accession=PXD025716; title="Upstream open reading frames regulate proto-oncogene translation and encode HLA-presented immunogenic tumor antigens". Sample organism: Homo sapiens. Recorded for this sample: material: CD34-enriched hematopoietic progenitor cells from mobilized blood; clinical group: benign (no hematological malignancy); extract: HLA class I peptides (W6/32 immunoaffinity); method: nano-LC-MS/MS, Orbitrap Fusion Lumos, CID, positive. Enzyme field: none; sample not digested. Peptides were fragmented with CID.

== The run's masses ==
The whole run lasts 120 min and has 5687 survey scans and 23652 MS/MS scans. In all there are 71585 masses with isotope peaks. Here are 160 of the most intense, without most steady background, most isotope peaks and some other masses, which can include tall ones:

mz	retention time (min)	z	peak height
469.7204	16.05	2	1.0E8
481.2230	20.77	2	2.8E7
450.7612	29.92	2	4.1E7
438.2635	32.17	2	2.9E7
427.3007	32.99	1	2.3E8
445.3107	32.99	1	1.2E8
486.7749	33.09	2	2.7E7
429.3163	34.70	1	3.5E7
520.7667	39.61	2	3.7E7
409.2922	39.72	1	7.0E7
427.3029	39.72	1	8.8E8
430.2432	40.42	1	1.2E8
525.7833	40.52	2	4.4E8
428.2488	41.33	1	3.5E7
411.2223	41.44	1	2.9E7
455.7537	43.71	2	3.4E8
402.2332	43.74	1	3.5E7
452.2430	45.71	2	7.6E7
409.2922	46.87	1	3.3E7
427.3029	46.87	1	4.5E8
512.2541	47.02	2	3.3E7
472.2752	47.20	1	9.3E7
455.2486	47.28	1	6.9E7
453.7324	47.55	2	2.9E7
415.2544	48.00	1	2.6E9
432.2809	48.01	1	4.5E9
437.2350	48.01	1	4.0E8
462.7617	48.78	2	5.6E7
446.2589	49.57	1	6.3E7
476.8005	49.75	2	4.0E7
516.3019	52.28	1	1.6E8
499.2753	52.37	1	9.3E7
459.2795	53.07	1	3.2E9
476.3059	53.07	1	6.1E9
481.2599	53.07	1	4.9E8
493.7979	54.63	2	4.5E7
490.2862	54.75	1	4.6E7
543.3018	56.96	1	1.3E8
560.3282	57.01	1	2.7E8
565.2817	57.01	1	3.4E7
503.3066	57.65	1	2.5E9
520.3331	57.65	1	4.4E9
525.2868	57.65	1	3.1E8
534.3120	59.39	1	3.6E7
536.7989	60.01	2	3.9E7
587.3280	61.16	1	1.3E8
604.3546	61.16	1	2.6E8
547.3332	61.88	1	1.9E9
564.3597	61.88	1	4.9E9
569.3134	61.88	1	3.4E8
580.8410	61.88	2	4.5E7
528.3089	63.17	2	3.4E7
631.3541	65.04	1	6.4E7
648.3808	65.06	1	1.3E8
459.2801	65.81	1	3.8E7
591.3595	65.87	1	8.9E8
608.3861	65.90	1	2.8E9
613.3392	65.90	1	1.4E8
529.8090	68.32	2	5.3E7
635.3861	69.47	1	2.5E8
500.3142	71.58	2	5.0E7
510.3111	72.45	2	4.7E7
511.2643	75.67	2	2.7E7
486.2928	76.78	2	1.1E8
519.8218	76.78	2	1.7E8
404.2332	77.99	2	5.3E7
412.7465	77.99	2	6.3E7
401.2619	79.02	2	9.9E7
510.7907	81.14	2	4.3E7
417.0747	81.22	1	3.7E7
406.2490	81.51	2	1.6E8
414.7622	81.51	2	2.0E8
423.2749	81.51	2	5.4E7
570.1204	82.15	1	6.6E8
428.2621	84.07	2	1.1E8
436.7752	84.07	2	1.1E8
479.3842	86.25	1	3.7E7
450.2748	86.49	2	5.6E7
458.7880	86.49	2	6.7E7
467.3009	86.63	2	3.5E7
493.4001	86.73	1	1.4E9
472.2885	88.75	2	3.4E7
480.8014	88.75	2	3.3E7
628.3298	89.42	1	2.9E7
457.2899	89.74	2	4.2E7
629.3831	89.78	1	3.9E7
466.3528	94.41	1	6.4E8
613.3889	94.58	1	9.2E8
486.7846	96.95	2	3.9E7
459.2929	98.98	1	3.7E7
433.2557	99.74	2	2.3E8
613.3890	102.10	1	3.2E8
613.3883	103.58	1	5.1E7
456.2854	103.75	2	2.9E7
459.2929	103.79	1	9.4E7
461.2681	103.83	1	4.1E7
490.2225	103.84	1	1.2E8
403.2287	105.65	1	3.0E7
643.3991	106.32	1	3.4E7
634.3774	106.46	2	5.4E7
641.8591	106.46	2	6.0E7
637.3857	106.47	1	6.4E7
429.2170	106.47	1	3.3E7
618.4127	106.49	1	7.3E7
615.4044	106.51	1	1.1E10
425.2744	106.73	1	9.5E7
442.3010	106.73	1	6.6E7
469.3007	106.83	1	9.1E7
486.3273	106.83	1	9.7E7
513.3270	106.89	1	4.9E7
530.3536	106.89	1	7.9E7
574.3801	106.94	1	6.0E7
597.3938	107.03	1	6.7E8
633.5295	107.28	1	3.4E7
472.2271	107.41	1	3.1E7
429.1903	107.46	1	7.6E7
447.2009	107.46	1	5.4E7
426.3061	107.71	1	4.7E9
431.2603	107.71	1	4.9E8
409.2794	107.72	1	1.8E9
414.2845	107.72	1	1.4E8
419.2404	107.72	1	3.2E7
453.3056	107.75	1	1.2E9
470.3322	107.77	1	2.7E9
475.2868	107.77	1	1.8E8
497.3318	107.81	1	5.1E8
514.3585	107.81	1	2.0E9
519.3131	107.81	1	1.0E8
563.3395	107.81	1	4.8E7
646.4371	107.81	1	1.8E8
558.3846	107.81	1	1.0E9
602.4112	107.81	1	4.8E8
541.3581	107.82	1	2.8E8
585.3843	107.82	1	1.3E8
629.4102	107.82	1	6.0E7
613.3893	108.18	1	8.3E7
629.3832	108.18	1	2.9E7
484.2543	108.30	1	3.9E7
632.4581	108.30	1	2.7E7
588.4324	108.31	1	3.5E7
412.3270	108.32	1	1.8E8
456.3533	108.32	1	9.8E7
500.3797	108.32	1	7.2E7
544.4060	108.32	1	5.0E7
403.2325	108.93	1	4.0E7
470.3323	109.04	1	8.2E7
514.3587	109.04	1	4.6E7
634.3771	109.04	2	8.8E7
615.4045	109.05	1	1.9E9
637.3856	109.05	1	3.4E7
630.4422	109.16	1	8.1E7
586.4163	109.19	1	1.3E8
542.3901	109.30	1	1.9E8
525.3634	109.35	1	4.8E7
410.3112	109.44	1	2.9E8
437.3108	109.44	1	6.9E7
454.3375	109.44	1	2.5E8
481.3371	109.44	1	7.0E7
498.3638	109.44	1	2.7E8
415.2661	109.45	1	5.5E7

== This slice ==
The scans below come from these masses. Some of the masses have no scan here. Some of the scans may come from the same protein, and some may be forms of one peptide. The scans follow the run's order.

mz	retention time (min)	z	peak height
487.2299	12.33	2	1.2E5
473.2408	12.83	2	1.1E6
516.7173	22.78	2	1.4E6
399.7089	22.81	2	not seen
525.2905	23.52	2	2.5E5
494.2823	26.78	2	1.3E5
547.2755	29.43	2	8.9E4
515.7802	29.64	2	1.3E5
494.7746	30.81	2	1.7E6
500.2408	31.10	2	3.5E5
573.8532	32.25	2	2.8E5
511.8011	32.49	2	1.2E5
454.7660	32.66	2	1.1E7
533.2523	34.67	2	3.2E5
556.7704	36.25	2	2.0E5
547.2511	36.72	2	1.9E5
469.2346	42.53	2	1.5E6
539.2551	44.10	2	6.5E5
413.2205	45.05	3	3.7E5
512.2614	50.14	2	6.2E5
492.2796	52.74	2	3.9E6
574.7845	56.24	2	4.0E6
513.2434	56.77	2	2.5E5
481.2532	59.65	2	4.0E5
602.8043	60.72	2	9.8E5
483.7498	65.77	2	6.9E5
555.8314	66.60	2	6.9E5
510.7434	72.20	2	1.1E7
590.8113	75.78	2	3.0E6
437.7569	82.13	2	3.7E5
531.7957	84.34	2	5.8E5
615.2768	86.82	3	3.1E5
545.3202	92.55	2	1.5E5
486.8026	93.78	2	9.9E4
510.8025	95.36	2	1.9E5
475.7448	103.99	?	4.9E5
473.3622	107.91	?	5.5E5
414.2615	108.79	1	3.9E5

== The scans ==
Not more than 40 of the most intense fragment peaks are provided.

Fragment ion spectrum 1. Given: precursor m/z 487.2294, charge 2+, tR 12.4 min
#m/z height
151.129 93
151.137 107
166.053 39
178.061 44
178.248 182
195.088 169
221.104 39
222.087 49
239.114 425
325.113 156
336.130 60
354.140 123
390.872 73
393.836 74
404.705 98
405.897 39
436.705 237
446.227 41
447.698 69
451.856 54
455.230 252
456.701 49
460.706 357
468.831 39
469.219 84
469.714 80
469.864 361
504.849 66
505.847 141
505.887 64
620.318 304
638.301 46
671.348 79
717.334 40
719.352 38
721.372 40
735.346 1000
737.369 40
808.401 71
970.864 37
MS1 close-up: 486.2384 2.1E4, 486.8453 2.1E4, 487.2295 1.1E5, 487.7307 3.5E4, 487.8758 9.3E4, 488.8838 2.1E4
Proposed peptide: THDGARVAM(ox)
ID confidence: very strong, 99%
Protein: Pumilio homolog 3 (PUM3, Q15397)
Explained peaks:
166.053,y1
221.104,b2-H2O
239.114,b2
336.130,b3-H2O
354.140,b3
404.705,b8++
436.705,y8++
455.230,parent-CH4SO++
620.318,y6
638.301,b6
671.348,y7-CH4SO
717.334,y7-H2O
719.352,b7-H2O
735.346,y7
737.369,b7
808.401,b8

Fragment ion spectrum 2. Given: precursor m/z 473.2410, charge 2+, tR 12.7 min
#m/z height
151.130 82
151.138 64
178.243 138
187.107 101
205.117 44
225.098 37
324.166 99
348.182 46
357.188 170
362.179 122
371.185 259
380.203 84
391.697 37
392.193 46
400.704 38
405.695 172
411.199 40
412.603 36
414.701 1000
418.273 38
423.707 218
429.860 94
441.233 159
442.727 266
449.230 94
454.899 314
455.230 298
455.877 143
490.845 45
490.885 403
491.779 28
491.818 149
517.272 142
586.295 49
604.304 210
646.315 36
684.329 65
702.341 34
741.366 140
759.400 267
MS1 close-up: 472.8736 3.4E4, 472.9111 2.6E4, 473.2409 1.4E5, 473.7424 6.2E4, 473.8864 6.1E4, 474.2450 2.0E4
Proposed peptide: SRSSVSHSV
ID confidence: very strong, 99%
Protein: ADP-ribosylation factor GTPase-activating protein 2 (ARFGAP2, Q8N6H7)
Explained peaks:
187.107,y2-H2O
205.117,y2
225.098,internal-SH
324.166,y3-H2O
362.179,b7-H2O++
371.185,b7++
405.695,b8-H2O++
411.199,y4-H2O
414.701,b8++
517.272,b5
586.295,b6-H2O
604.304,b6
684.329,y7-H2O
702.341,y7
741.366,b7

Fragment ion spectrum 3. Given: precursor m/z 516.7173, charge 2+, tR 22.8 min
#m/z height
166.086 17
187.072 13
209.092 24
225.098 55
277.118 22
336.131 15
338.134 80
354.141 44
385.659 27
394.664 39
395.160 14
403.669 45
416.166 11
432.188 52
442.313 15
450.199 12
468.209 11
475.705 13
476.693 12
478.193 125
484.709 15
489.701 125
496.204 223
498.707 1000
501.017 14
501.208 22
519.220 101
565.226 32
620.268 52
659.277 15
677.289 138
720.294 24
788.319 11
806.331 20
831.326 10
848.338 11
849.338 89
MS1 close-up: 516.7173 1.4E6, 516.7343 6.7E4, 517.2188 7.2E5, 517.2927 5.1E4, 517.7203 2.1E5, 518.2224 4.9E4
Proposed peptide: EPEGTSHEF
ID confidence: very strong, 99%
Protein: Metal-response element-binding transcription factor 2 (MTF2, Q9Y483)
Explained peaks:
166.086,y1
209.092,b2-H2O
277.118,y2-H2O
336.131,internal-SHE-H2O
338.134,b3-H2O
354.141,internal-SHE
394.664,y7-H2O++
395.160,b4-H2O
403.669,y7++
432.188,y3
496.204,b5-H2O
501.208,y4-H2O
519.220,y4
620.268,y5
659.277,y6-H2O
677.289,y6
720.294,b7-H2O
788.319,y7-H2O
806.331,y7
849.338,b8-H2O

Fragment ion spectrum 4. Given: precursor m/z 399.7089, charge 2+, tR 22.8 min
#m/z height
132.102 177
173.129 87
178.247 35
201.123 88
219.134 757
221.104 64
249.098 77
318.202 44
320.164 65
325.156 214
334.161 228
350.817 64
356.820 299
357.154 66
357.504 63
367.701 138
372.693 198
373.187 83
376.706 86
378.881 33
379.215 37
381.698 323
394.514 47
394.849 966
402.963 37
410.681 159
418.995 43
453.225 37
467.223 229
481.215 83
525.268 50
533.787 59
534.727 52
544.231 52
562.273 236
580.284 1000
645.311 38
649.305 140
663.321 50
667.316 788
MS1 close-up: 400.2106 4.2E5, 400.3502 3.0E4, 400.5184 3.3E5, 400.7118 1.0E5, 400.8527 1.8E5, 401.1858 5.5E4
Proposed peptide: AHGAGSVSL
ID confidence: weak, 55%
Could also be: HQNTVSI (very weak, 35%)
Protein: ADP-ribosylation factor GTPase-activating protein 2 (ARFGAP2, Q8N6H7), if the peptide is right
Explained peaks (best match):
132.102,y1
201.123,y2-H2O
219.134,y2
318.202,y3
325.156,b8-H2O++
334.161,b8++
481.215,b6
562.273,b7-H2O
580.284,b7
649.305,b8-H2O
667.316,b8

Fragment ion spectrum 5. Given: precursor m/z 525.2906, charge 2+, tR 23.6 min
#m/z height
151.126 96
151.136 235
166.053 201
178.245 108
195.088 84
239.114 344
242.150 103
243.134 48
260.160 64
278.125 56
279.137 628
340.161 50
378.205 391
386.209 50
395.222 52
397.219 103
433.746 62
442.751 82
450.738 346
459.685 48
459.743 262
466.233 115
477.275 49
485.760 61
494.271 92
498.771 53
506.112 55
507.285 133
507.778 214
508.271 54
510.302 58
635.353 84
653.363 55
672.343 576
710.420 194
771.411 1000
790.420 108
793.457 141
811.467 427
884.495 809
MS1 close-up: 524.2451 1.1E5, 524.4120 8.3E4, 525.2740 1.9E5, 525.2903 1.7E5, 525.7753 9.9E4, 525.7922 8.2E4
Proposed peptide: THTTVIHQL
ID confidence: very strong, 99%
Protein: LETM1 domain-containing protein 1 (LETMD1, Q6P1Q0)
Explained peaks:
239.114,b2
242.150,y2-H2O
243.134,y2-NH3
260.160,y2
340.161,b3
397.219,y3
450.738,b8-H2O++
459.743,b8++
510.302,y4
635.353,b6-H2O
653.363,b6
710.420,y6
790.420,b7
793.457,y7-H2O
811.467,y7
Likely also present: NRSNTVVIM(ox) (2+, m/z 525.27): y1 166.053, y2 279.137, y3 378.205, y4 477.275, b6 672.343, b7 771.411, b8 884.495

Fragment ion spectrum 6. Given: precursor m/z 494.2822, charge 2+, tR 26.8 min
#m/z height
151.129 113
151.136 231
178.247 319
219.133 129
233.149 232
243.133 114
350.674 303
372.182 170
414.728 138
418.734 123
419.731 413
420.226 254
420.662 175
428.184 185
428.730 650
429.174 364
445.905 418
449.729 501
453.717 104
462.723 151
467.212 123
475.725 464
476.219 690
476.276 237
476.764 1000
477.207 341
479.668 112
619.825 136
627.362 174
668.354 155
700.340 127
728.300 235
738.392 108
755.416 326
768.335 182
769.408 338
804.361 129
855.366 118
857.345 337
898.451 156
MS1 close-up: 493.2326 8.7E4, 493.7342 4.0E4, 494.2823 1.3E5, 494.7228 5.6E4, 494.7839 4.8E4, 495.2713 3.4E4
Proposed peptide: QRITGAQTL
ID confidence: strong, 90%
Protein: Volume-regulated anion channel subunit LRRC8D (LRRC8D, Q7L1W4)
Explained peaks:
233.149,y2
419.731,b8-H2O++
420.226,b8-NH3++
428.730,b8++
627.362,b6
738.392,b7-NH3
755.416,b7

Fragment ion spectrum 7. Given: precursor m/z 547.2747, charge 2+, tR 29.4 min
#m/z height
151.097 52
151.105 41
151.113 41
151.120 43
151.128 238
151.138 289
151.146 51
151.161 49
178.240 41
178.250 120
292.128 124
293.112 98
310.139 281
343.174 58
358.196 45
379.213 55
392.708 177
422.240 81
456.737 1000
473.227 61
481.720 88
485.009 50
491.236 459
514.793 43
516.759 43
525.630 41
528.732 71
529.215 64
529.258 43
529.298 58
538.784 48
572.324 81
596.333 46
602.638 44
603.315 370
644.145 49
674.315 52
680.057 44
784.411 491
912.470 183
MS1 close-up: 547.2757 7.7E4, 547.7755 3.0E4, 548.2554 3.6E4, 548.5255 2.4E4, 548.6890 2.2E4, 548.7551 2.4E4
Proposed peptide: HPQQPPVQY
ID confidence: very strong, 99%
Protein: Ribonuclease 3 (DROSHA, Q9NRR4)
Explained peaks:
292.128,y2-H2O
293.112,y2-NH3
310.139,y2
343.174,b6++
392.708,b7++
422.240,internal-QPPV
456.737,b8++
473.227,b4-H2O
491.236,b4
603.315,y5
784.411,b7
912.470,b8

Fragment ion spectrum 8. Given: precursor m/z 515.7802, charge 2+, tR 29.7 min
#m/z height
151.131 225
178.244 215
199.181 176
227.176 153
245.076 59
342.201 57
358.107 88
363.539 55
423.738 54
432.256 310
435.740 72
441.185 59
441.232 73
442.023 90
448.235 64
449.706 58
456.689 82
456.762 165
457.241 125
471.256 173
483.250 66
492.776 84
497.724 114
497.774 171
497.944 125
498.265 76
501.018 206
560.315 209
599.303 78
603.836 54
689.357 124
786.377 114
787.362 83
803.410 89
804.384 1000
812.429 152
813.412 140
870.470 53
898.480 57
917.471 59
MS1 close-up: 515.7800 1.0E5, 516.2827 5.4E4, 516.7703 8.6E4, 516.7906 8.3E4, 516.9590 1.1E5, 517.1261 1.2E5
Proposed peptide: ILDEQGRTV
ID confidence: very strong, 99%
Protein: U4/U6 small nuclear ribonucleoprotein Prp3 (PRPF3, O43395)
Explained peaks:
199.181,a2
227.176,b2
245.076,internal-DE
342.201,b3
432.256,y4
448.235,b8-H2O++
457.241,b8++
560.315,y5
599.303,b5
689.357,y6
786.377,y7-H2O
787.362,y7-NH3
804.384,y7
812.429,b7
917.471,y8

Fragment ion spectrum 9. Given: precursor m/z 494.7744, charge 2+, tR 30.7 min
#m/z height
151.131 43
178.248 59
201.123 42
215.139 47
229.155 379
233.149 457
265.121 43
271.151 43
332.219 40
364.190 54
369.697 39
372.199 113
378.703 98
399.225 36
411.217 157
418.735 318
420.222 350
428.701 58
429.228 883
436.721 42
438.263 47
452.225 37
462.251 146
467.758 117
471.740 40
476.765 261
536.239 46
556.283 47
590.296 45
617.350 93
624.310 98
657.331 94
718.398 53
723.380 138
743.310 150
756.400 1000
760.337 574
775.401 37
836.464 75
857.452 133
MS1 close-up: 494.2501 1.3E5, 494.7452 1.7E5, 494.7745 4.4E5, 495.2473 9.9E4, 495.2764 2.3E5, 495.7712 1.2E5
Proposed peptide: NRTPSTVTL
ID confidence: very strong, 99%
Protein: Kinase D-interacting substrate of 220 kDa (KIDINS220, Q9ULH0)
Explained peaks:
201.123,internal-TV
215.139,y2-H2O
233.149,y2
271.151,b2
332.219,y3
369.697,b7-H2O++
372.199,b3
378.703,b7++
420.222,b8-H2O++
429.228,b8++
452.225,b4-NH3
556.283,b5
617.350,y6
657.331,b6
718.398,y7
756.400,b7
857.452,b8

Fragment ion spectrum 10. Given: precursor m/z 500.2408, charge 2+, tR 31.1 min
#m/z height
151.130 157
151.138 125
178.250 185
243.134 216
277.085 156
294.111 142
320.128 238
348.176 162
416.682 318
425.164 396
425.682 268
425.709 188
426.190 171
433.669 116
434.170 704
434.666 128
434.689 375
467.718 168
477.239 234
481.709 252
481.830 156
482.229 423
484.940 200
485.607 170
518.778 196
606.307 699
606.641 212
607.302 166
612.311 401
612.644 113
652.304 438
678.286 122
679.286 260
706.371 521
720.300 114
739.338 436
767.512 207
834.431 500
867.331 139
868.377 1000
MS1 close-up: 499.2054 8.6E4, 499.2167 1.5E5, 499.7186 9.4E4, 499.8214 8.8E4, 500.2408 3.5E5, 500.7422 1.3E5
Proposed peptide: SRSSSFSEL
ID confidence: strong, 90%
Protein: EEIG family member 2 (EEIG2, Q5T8I3)
Explained peaks:
243.134,y2-H2O
348.176,y3
434.689,b8++
652.304,b6
739.338,b7
868.377,b8

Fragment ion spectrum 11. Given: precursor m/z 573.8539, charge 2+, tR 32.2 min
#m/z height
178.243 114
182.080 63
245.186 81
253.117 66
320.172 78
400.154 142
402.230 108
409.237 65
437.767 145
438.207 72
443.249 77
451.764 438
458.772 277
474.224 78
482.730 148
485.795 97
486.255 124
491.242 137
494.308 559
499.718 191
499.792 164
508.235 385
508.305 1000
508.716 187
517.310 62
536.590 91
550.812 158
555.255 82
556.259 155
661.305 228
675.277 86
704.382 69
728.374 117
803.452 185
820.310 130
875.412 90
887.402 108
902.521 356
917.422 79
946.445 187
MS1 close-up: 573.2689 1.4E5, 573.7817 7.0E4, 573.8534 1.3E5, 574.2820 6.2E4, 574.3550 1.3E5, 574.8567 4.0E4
Proposed peptide: YRQKQVVIL
ID confidence: very strong, 99%
Protein: Uridine-cytidine kinase 2 (UCK2, Q9BZX2)
Explained peaks:
245.186,y2
320.172,b2
402.230,b6++
443.249,b7-NH3++
451.764,b7++
499.792,b8-NH3++
508.305,b8++
704.382,b5
803.452,b6
902.521,b7

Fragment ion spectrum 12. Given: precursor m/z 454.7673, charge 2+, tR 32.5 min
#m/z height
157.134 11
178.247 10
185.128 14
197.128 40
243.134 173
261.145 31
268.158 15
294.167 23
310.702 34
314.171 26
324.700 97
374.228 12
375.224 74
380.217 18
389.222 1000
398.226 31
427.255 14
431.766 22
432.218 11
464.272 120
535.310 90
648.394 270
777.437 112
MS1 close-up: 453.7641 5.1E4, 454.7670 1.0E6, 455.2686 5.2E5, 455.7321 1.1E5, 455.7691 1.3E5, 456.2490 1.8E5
Proposed peptide: HRAVALEL
ID confidence: strong, 90%
Could also be: RHLQIEI (very weak, 10%)
Protein: Meiotic recombination protein REC8 homolog (REC8, O95072)
Explained peaks (best match):
157.134,internal-AL-CO
185.128,internal-AL
243.134,y2-H2O
261.145,y2
268.158,b5++
294.167,b2
314.171,internal-ALE
324.700,b6++
374.228,y3
380.217,b7-H2O++
389.222,b7++
427.255,y4-H2O
464.272,b4
535.310,b5
648.394,b6
777.437,b7

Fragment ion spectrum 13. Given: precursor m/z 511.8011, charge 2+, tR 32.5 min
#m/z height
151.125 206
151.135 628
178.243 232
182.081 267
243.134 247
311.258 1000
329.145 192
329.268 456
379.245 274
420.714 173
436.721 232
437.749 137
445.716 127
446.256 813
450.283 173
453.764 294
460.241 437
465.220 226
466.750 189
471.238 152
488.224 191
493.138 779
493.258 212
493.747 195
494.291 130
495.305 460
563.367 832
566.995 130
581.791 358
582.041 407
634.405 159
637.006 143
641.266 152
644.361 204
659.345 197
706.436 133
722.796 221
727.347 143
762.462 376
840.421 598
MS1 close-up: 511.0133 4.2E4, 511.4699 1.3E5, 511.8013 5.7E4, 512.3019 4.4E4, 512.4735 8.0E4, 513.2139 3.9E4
Proposed peptide: KHLAIAQEL
ID confidence: very strong, 99%
Protein: G-protein-signaling modulator 2 (GPSM2, P81274)
Explained peaks:
243.134,y2-H2O
329.145,internal-AQE
379.245,b3
446.256,b8++
450.283,b4
460.241,y4
563.367,b5
634.405,b6
644.361,y6
762.462,b7

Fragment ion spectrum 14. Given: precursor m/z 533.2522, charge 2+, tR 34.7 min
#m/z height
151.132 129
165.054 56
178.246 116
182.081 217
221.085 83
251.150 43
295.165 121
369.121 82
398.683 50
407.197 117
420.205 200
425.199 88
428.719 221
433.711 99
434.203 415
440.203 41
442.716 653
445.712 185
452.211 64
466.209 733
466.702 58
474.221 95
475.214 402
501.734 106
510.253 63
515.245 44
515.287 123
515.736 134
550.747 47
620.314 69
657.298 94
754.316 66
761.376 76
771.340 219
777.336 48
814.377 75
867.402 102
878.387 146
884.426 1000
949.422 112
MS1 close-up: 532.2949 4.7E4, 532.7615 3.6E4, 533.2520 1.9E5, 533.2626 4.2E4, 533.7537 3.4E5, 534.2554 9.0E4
Proposed peptide: APHSTYNLY
ID confidence: strong, 90%
Protein: Syntaxin-binding protein 2 (STXBP2, Q15833)
Explained peaks:
182.081,y1
295.165,y2
433.711,b8-H2O++
434.203,b8-NH3++
440.203,y7-H2O++
442.716,b8++
657.298,b6
754.316,b7-NH3
771.340,b7
867.402,b8-NH3
884.426,b8

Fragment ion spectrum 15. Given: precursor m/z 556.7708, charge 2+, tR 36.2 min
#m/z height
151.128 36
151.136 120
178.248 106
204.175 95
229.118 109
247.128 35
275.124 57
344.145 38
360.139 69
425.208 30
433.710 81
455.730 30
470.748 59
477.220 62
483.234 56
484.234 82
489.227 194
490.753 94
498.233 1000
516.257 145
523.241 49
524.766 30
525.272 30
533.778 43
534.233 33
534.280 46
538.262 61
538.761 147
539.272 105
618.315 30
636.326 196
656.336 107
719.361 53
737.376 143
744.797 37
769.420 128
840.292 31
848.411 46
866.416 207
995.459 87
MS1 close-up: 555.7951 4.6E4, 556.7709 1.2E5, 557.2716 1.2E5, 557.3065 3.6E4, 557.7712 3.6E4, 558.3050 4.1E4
Proposed peptide: HHTFLTEEV
ID confidence: strong, 95%
Protein: Tripartite motif-containing protein 5 (TRIM5, Q9C035)
Explained peaks:
229.118,y2-H2O
247.128,y2
275.124,b2
360.139,internal-TEE
433.710,b7++
477.220,y4
489.227,b8-H2O++
498.233,b8++
523.241,b4
618.315,b5-H2O
636.326,b5
719.361,b6-H2O
737.376,b6
848.411,b7-H2O
866.416,b7
995.459,b8

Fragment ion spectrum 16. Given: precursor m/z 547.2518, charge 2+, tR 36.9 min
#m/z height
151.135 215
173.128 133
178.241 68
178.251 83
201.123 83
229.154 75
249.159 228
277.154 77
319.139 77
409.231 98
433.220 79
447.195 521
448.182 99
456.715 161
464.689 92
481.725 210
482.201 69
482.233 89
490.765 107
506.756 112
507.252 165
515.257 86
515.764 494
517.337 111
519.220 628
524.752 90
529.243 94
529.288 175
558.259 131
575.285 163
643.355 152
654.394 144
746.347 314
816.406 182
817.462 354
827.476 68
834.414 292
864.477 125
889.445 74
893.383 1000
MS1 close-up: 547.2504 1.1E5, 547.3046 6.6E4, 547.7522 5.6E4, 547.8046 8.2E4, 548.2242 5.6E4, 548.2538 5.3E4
Proposed peptide: TVM(ox)NIAEHY
ID confidence: very strong, 99%
Protein: Eukaryotic translation initiation factor 3 subunit B (EIF3B, P55884)
Explained peaks:
173.128,a2
201.123,b2
319.139,y2
447.195,y7++
448.182,y3
456.715,b8++
515.257,parent-CH4SO++
519.220,y4
558.259,b5-NH3
575.285,b5
746.347,y6
893.383,y7

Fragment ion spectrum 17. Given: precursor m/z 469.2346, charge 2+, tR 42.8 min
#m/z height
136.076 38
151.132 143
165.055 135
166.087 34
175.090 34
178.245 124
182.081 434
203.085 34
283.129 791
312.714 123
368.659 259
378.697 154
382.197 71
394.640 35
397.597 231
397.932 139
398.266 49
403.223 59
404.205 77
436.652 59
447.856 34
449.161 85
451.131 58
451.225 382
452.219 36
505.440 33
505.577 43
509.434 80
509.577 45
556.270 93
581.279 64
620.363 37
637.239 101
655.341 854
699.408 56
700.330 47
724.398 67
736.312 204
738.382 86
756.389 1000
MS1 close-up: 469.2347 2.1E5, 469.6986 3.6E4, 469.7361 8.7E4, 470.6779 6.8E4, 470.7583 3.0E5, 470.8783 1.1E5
Proposed peptide: QAVADAVTY
ID confidence: strong, 90%
Protein: Proteasome subunit beta type-6 (PSMB6, P28072)
Explained peaks:
136.076,immonium Y
182.081,y1
283.129,y2
382.197,y3
556.270,b6
655.341,b7
738.382,b8-H2O
756.389,b8

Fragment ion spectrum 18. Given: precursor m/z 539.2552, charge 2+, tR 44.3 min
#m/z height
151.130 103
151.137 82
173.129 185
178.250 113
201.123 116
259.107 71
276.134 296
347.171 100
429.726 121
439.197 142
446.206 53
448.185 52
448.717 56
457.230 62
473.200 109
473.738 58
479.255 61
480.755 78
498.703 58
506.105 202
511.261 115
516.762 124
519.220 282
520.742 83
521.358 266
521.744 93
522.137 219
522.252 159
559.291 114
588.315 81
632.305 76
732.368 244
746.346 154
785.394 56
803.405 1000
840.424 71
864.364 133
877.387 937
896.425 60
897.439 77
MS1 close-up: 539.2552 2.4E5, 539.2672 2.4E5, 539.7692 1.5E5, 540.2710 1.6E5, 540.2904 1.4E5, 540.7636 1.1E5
Against scan 16, the neutral mass is about 15.99 Da lighter. Recurring here: that scan's b2, y3, y4 and y6. Moved by the same mass, divided by the ion's charge: that scan's b5 to 559.291, b8++ to 448.717, y7 to 877.387, y7++ to 439.197.
Proposed peptide: TVMNIAEHY
ID confidence: very strong, 99%
Protein: Eukaryotic translation initiation factor 3 subunit B (EIF3B, P55884)
Explained peaks:
173.129,a2
201.123,b2
439.197,y7++
446.206,b4
448.185,y3
448.717,b8++
519.220,y4
559.291,b5
632.305,y5
746.346,y6
877.387,y7
896.425,b8

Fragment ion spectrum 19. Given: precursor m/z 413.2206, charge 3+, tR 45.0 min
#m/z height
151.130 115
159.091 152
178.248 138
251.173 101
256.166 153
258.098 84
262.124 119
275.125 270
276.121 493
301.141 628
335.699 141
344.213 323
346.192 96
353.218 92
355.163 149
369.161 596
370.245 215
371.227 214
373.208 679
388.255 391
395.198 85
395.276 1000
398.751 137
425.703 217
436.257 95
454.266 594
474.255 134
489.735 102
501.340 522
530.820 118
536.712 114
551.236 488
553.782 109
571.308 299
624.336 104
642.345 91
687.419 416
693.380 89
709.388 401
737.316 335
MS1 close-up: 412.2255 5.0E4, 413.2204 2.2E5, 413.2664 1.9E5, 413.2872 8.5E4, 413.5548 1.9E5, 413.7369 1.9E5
Proposed peptide: HHFEWIQKL
ID confidence: very strong, 99%
Protein: Testisin (PRSS21, Q9Y6M0)
Explained peaks:
159.091,immonium W
251.173,y4++
275.125,b2
276.121,b4++
335.699,y5-NH3++
344.213,y5++
369.161,b5++
370.245,y3-H2O
371.227,y3-NH3
388.255,y3
425.703,b6++
489.735,b7++
501.340,y4
551.236,b4
553.782,b8++
687.419,y5
737.316,b5

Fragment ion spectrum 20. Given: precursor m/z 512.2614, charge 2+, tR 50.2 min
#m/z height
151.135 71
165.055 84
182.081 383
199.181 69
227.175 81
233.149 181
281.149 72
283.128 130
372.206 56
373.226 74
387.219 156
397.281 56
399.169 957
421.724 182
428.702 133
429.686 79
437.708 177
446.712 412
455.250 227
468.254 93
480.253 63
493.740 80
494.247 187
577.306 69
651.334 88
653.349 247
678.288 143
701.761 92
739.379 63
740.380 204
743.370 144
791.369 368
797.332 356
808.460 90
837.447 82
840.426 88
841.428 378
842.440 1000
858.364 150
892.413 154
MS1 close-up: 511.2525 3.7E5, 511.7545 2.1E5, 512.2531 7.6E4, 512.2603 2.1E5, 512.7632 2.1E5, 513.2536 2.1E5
Proposed peptide: YPPGTQVVY
ID confidence: moderate, 70%
Could also be: ILGSPSMGVY (very weak, 10%)
Protein: Pleckstrin homology domain-containing family B member 2 (PLEKHB2, Q96CS7), if the peptide is right
Explained peaks (best match):
182.081,y1
281.149,y2
743.370,b7
842.440,b8

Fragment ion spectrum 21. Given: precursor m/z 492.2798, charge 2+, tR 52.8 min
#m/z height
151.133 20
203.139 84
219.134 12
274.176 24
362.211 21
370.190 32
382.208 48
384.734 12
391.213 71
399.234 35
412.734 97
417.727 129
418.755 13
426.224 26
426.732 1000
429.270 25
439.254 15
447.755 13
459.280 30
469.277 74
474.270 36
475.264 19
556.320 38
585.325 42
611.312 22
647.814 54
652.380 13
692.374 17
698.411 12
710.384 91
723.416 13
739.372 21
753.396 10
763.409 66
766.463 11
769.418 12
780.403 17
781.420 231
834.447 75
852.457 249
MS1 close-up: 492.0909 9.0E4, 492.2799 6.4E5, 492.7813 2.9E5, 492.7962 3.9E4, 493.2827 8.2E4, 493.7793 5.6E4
Proposed peptide: ERIPDVAAL
ID confidence: very strong, 99%
Protein: Renin receptor (ATP6AP2, O75787)
Explained peaks:
203.139,y2
274.176,y3
382.208,b3-NH3
391.213,b7++
399.234,b3
417.727,b8-H2O++
418.755,y8-H2O++
426.732,b8++
585.325,y6
611.312,b5
692.374,b6-H2O
698.411,y7
710.384,b6
763.409,b7-H2O
781.420,b7
834.447,b8-H2O
852.457,b8

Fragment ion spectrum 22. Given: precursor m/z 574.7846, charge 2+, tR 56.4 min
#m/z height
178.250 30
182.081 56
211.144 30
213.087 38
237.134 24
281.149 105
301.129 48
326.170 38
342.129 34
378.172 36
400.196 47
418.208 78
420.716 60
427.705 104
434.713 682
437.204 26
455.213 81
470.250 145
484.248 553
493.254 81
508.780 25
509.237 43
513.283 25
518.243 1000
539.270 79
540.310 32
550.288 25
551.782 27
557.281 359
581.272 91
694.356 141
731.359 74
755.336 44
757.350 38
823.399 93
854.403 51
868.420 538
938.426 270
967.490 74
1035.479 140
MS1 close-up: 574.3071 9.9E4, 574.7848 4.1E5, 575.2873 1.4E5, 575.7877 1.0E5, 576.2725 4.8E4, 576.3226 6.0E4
Proposed peptide: LPDEIYHVY
ID confidence: very strong, 99%
Protein: N-terminal Xaa-Pro-Lys N-methyltransferase 1 (NTMT1, Q9BV86)
Explained peaks:
182.081,y1
211.144,b2
213.087,internal-PD
237.134,internal-HV
281.149,y2
301.129,internal-YH
326.170,b3
342.129,internal-PDE
400.196,y3-H2O
418.208,y3
434.713,b7++
437.204,b4-H2O
455.213,b4
484.248,b8++
509.237,y8-H2O++
513.283,internal-IYHV
518.243,y8++
550.288,b5-H2O
581.272,y4
694.356,y5
731.359,b6
755.336,internal-PDEIYH
823.399,y6
868.420,b7
938.426,y7
967.490,b8
1035.479,y8

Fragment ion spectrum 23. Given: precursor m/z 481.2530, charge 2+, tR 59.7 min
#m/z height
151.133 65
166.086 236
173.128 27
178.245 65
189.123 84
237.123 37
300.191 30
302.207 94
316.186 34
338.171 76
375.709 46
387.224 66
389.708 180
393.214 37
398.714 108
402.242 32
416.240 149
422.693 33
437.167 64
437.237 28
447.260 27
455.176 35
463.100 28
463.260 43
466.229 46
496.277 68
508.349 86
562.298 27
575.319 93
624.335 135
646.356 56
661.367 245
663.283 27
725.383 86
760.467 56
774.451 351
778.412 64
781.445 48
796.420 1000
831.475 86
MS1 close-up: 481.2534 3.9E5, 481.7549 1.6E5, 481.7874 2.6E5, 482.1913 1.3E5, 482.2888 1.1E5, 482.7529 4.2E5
Proposed peptide: LPADVQTAF
ID confidence: very strong, 99%
Protein: Peroxisomal ATPase PEX6 (PEX6, Q13608)
Explained peaks:
166.086,y1
237.123,y2
338.171,y3
466.229,y4
496.277,b5
624.335,b6
725.383,b7
778.412,b8-H2O
796.420,b8

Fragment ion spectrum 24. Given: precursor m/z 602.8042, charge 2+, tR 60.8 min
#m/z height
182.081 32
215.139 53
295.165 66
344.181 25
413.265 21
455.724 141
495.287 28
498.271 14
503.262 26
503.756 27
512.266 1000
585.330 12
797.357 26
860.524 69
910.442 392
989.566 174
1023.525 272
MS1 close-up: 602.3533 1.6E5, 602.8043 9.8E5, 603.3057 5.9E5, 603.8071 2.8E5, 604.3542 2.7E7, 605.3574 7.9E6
Proposed peptide: HPFVDSNLLY
ID confidence: strong, 90%
Protein: DEP domain-containing mTOR-interacting protein (DEPTOR, Q8TB45)
Explained peaks:
182.081,y1
295.165,y2
455.724,b8++
503.262,b9-H2O++
503.756,b9-NH3++
512.266,b9++
797.357,b7
910.442,b8
1023.525,b9

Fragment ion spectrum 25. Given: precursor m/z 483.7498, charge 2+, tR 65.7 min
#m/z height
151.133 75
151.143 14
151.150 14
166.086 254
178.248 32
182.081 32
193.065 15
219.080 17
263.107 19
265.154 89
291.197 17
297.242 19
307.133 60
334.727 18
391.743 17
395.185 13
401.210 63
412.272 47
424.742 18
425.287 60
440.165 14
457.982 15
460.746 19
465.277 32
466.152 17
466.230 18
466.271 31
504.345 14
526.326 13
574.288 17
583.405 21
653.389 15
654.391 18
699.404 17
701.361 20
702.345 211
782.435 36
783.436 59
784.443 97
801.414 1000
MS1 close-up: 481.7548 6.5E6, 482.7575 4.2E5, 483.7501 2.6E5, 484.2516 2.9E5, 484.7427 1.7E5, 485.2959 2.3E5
Proposed peptide: LPYEAQVF
ID confidence: strong, 90%
Protein: Syntaxin-binding protein 2 (STXBP2, Q15833)
Explained peaks:
166.086,y1
265.154,y2
574.288,b5
702.345,b6
801.414,b7

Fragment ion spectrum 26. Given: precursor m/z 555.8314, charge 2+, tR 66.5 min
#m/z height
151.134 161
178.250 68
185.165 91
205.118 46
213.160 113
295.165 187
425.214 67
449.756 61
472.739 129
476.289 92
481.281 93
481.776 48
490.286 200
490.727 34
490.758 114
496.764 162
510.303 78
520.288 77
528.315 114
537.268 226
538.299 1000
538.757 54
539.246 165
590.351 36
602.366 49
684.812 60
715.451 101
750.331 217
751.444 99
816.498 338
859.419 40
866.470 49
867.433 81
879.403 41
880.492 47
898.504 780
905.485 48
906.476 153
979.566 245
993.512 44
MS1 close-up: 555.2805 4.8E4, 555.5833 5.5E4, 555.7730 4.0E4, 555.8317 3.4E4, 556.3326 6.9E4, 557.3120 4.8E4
Proposed peptide: VLFNKLTYL
ID confidence: very strong, 99%
Protein: Rab GTPase-activating protein 1-like (RABGAP1L, Q5R372)
Explained peaks:
185.165,a2
213.160,b2
295.165,y2
449.756,y7++
481.281,b8-H2O++
481.776,b8-NH3++
490.286,b8++
602.366,b5
715.451,b6
816.498,b7
880.492,y7-H2O
898.504,y7
979.566,b8

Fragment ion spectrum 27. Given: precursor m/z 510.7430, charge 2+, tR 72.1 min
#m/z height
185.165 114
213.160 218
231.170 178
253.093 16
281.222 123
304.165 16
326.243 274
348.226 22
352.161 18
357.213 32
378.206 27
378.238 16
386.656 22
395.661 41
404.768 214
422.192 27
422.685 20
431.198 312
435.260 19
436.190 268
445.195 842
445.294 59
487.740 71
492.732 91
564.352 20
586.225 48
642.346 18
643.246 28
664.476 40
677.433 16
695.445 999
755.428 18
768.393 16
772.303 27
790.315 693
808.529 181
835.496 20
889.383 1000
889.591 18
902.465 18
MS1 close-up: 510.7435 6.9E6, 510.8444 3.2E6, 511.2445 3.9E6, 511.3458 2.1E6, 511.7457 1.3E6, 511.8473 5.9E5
Proposed peptide: DHEGFGFVL
ID confidence: very strong, 99%
Protein: SH3 and multiple ankyrin repeat domains protein 3 (SHANK3, Q9BYB0)
Explained peaks:
231.170,y2
253.093,b2
304.165,internal-GFV
378.238,y3
386.656,b7-H2O++
395.661,b7++
435.260,y4
436.190,b8-H2O++
445.195,b8++
586.225,b5
643.246,b6
768.393,y7
772.303,b7-H2O
790.315,b7
889.383,b8
Likely also present: VLIPKLPQL (2+, m/z 510.84): b2 213.160, b3 326.243, y3 357.213, b6 664.476, y6 695.445, y7 808.529, b8 889.591

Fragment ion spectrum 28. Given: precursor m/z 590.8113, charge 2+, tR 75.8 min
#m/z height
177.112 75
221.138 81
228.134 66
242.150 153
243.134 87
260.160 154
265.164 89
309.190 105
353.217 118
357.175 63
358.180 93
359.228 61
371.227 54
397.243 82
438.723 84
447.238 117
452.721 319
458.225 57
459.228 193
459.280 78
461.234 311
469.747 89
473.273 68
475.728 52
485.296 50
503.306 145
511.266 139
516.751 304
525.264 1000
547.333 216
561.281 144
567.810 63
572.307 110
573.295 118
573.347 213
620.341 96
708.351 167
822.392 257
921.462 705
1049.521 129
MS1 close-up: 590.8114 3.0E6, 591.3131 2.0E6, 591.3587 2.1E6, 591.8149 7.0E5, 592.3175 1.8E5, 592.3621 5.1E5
Proposed peptide: FHYIFNVQL
ID confidence: very strong, 99%
Protein: Gamma-adducin (ADD3, Q9UEY8)
Explained peaks:
228.134,internal-VQ
242.150,y2-H2O
243.134,y2-NH3
260.160,y2
359.228,y3
452.721,b7-NH3++
461.234,b7++
473.273,y4
516.751,b8-NH3++
525.264,b8++
561.281,b4
620.341,y5
708.351,b5
822.392,b6
921.462,b7
1049.521,b8

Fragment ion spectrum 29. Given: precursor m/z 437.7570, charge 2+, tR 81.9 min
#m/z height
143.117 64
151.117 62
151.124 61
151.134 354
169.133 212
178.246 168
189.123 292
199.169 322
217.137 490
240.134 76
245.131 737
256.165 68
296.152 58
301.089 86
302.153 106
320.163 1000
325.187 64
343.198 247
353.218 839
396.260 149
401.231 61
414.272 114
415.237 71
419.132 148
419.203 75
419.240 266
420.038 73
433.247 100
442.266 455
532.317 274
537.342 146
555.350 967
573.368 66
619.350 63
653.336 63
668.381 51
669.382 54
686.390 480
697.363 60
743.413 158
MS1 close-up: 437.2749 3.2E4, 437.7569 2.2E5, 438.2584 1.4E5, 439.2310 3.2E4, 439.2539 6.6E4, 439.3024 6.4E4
Proposed peptide: ALASVIMGL
ID confidence: very strong, 99%
Protein: Serine/threonine-protein phosphatase 2A 65 kDa regulatory subunit A alpha isoform (PPP2R1A, P30153) (or a close relative)
Explained peaks:
189.123,y2
217.137,internal-IM-CO
245.131,internal-IM
256.165,b3
302.153,y3-H2O
320.163,y3
325.187,b4-H2O
343.198,b4
414.272,a5
415.237,y4-H2O
433.247,y4
442.266,b5
532.317,y5
537.342,b6-H2O
555.350,b6
619.350,y6
668.381,b7-H2O
686.390,b7
743.413,b8

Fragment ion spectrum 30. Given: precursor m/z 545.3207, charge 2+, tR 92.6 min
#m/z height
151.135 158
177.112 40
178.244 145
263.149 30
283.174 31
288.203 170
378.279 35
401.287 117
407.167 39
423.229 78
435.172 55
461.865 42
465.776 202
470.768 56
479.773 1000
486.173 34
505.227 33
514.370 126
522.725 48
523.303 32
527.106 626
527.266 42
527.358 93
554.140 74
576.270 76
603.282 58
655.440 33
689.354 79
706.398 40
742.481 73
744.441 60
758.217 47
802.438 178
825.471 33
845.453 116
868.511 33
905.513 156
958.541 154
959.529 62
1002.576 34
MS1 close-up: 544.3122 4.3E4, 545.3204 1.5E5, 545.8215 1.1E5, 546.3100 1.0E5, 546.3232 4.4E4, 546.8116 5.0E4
Proposed peptide: VM(ox)ESILLRL
ID confidence: moderate, 65%
Could also be: FEEVALLLR (very weak, 25%)
Protein: Ankyrin repeat domain-containing protein 62 (ANKRD62, A6NC57), if the peptide is right
Explained peaks (best match):
288.203,y2
401.287,y3
470.768,b8-H2O++
479.773,b8++
514.370,y4
576.270,b5
689.354,b6
802.438,b7
958.541,b8

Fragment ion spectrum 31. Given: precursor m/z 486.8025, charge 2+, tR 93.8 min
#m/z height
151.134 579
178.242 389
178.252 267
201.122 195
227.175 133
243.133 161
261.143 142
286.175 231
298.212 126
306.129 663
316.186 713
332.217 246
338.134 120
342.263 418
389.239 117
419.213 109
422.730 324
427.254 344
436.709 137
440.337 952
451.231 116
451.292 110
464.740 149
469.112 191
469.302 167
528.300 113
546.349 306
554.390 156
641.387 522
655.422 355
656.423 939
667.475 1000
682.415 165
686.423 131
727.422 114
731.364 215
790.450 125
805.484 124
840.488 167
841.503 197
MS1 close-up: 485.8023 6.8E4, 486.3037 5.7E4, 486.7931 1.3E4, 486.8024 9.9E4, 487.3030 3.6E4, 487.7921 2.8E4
Proposed peptide: ALLETLSLL
ID confidence: very strong, 98%
Protein: Stalled ribosome sensor GCN1 (GCN1, Q92616)
Explained peaks:
227.175,y2-H2O
298.212,b3
332.217,y3
427.254,b4
528.300,b5
546.349,y5
641.387,b6
841.503,b8

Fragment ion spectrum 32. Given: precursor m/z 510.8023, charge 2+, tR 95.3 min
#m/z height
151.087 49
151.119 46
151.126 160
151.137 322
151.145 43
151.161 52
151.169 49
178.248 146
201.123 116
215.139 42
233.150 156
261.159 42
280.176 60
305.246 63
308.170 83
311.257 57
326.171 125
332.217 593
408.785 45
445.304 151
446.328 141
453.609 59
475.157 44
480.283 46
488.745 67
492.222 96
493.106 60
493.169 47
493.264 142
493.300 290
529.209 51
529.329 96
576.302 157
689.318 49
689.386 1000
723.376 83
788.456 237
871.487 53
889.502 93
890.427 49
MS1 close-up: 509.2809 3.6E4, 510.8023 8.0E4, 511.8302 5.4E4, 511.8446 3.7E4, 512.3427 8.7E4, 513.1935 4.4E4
Proposed peptide: IFDSIIVTL
ID confidence: weak, 45%
Could also be: IFDSLIVTL (weak, 45%); SDLLFLVTL (very weak, 5%)
Protein: Sodium channel protein type 4 subunit alpha (SCN4A, P35499) (or a close relative)
Explained peaks (best match):
201.123,internal-SI
215.139,y2-H2O
233.150,y2
261.159,b2
332.217,y3
445.304,y4
576.302,b5
689.386,b6
788.456,b7
871.487,b8-H2O
889.502,b8

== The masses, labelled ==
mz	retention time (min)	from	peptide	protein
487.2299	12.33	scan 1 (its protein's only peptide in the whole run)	THDGARVAM(ox)	PUM3 (rests on one peptide)
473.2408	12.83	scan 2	SRSSVSHSV	ARFGAP2
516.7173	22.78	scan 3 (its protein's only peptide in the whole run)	EPEGTSHEF	MTF2 (rests on one peptide)
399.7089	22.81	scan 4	AHGAGSVSL (uncertain)	ARFGAP2, if the peptide is right
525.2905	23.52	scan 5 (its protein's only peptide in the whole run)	THTTVIHQL	LETMD1 (rests on one peptide)
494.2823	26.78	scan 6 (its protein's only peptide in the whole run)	QRITGAQTL	LRRC8D (rests on one peptide)
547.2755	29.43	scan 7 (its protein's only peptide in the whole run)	HPQQPPVQY	DROSHA (rests on one peptide)
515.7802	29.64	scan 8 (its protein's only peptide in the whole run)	ILDEQGRTV	PRPF3 (rests on one peptide)
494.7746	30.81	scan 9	NRTPSTVTL	KIDINS220
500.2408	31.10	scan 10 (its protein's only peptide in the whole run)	SRSSSFSEL	EEIG2 (rests on one peptide)
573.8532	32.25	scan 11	YRQKQVVIL	UCK2
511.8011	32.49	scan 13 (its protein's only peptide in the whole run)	KHLAIAQEL	GPSM2 (rests on one peptide)
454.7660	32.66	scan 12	HRAVALEL	REC8
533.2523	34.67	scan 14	APHSTYNLY	STXBP2
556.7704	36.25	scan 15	HHTFLTEEV	TRIM5
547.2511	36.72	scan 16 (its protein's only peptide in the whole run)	TVM(ox)NIAEHY	EIF3B (rests on one peptide)
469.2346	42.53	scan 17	QAVADAVTY	PSMB6
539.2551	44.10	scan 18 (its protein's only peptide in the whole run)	TVMNIAEHY	EIF3B (rests on one peptide)
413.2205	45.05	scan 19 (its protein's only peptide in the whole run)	HHFEWIQKL	PRSS21 (rests on one peptide)
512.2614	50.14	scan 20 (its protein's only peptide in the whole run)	YPPGTQVVY (uncertain)	PLEKHB2, if the peptide is right (rests on one peptide)
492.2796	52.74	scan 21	ERIPDVAAL	ATP6AP2
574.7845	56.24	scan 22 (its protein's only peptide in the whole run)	LPDEIYHVY	NTMT1 (rests on one peptide)
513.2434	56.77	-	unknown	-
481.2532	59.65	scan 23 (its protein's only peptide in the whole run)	LPADVQTAF	PEX6 (rests on one peptide)
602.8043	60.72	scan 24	HPFVDSNLLY	DEPTOR
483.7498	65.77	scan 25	LPYEAQVF	STXBP2
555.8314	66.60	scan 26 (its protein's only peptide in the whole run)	VLFNKLTYL	RABGAP1L (rests on one peptide)
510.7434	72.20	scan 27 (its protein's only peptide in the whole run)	DHEGFGFVL	SHANK3 (rests on one peptide)
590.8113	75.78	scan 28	FHYIFNVQL	ADD3
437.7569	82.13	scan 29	ALASVIMGL	PPP2R1A (or a close relative)
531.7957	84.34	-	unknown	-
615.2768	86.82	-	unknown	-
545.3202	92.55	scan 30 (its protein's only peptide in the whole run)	VM(ox)ESILLRL (uncertain)	ANKRD62, if the peptide is right (rests on one peptide)
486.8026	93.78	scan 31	ALLETLSLL	GCN1
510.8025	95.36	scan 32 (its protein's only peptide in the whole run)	IFDSIIVTL (I or L uncertain)	SCN4A (or a close relative) (rests on one peptide)
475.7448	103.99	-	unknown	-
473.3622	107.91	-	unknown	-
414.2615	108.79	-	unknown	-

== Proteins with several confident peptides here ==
- Scans 14 and 25: 2 peptides of Syntaxin-binding protein 2 (STXBP2, Q15833). These scans cover residues 138-145 and 149-157 of its 593 residues.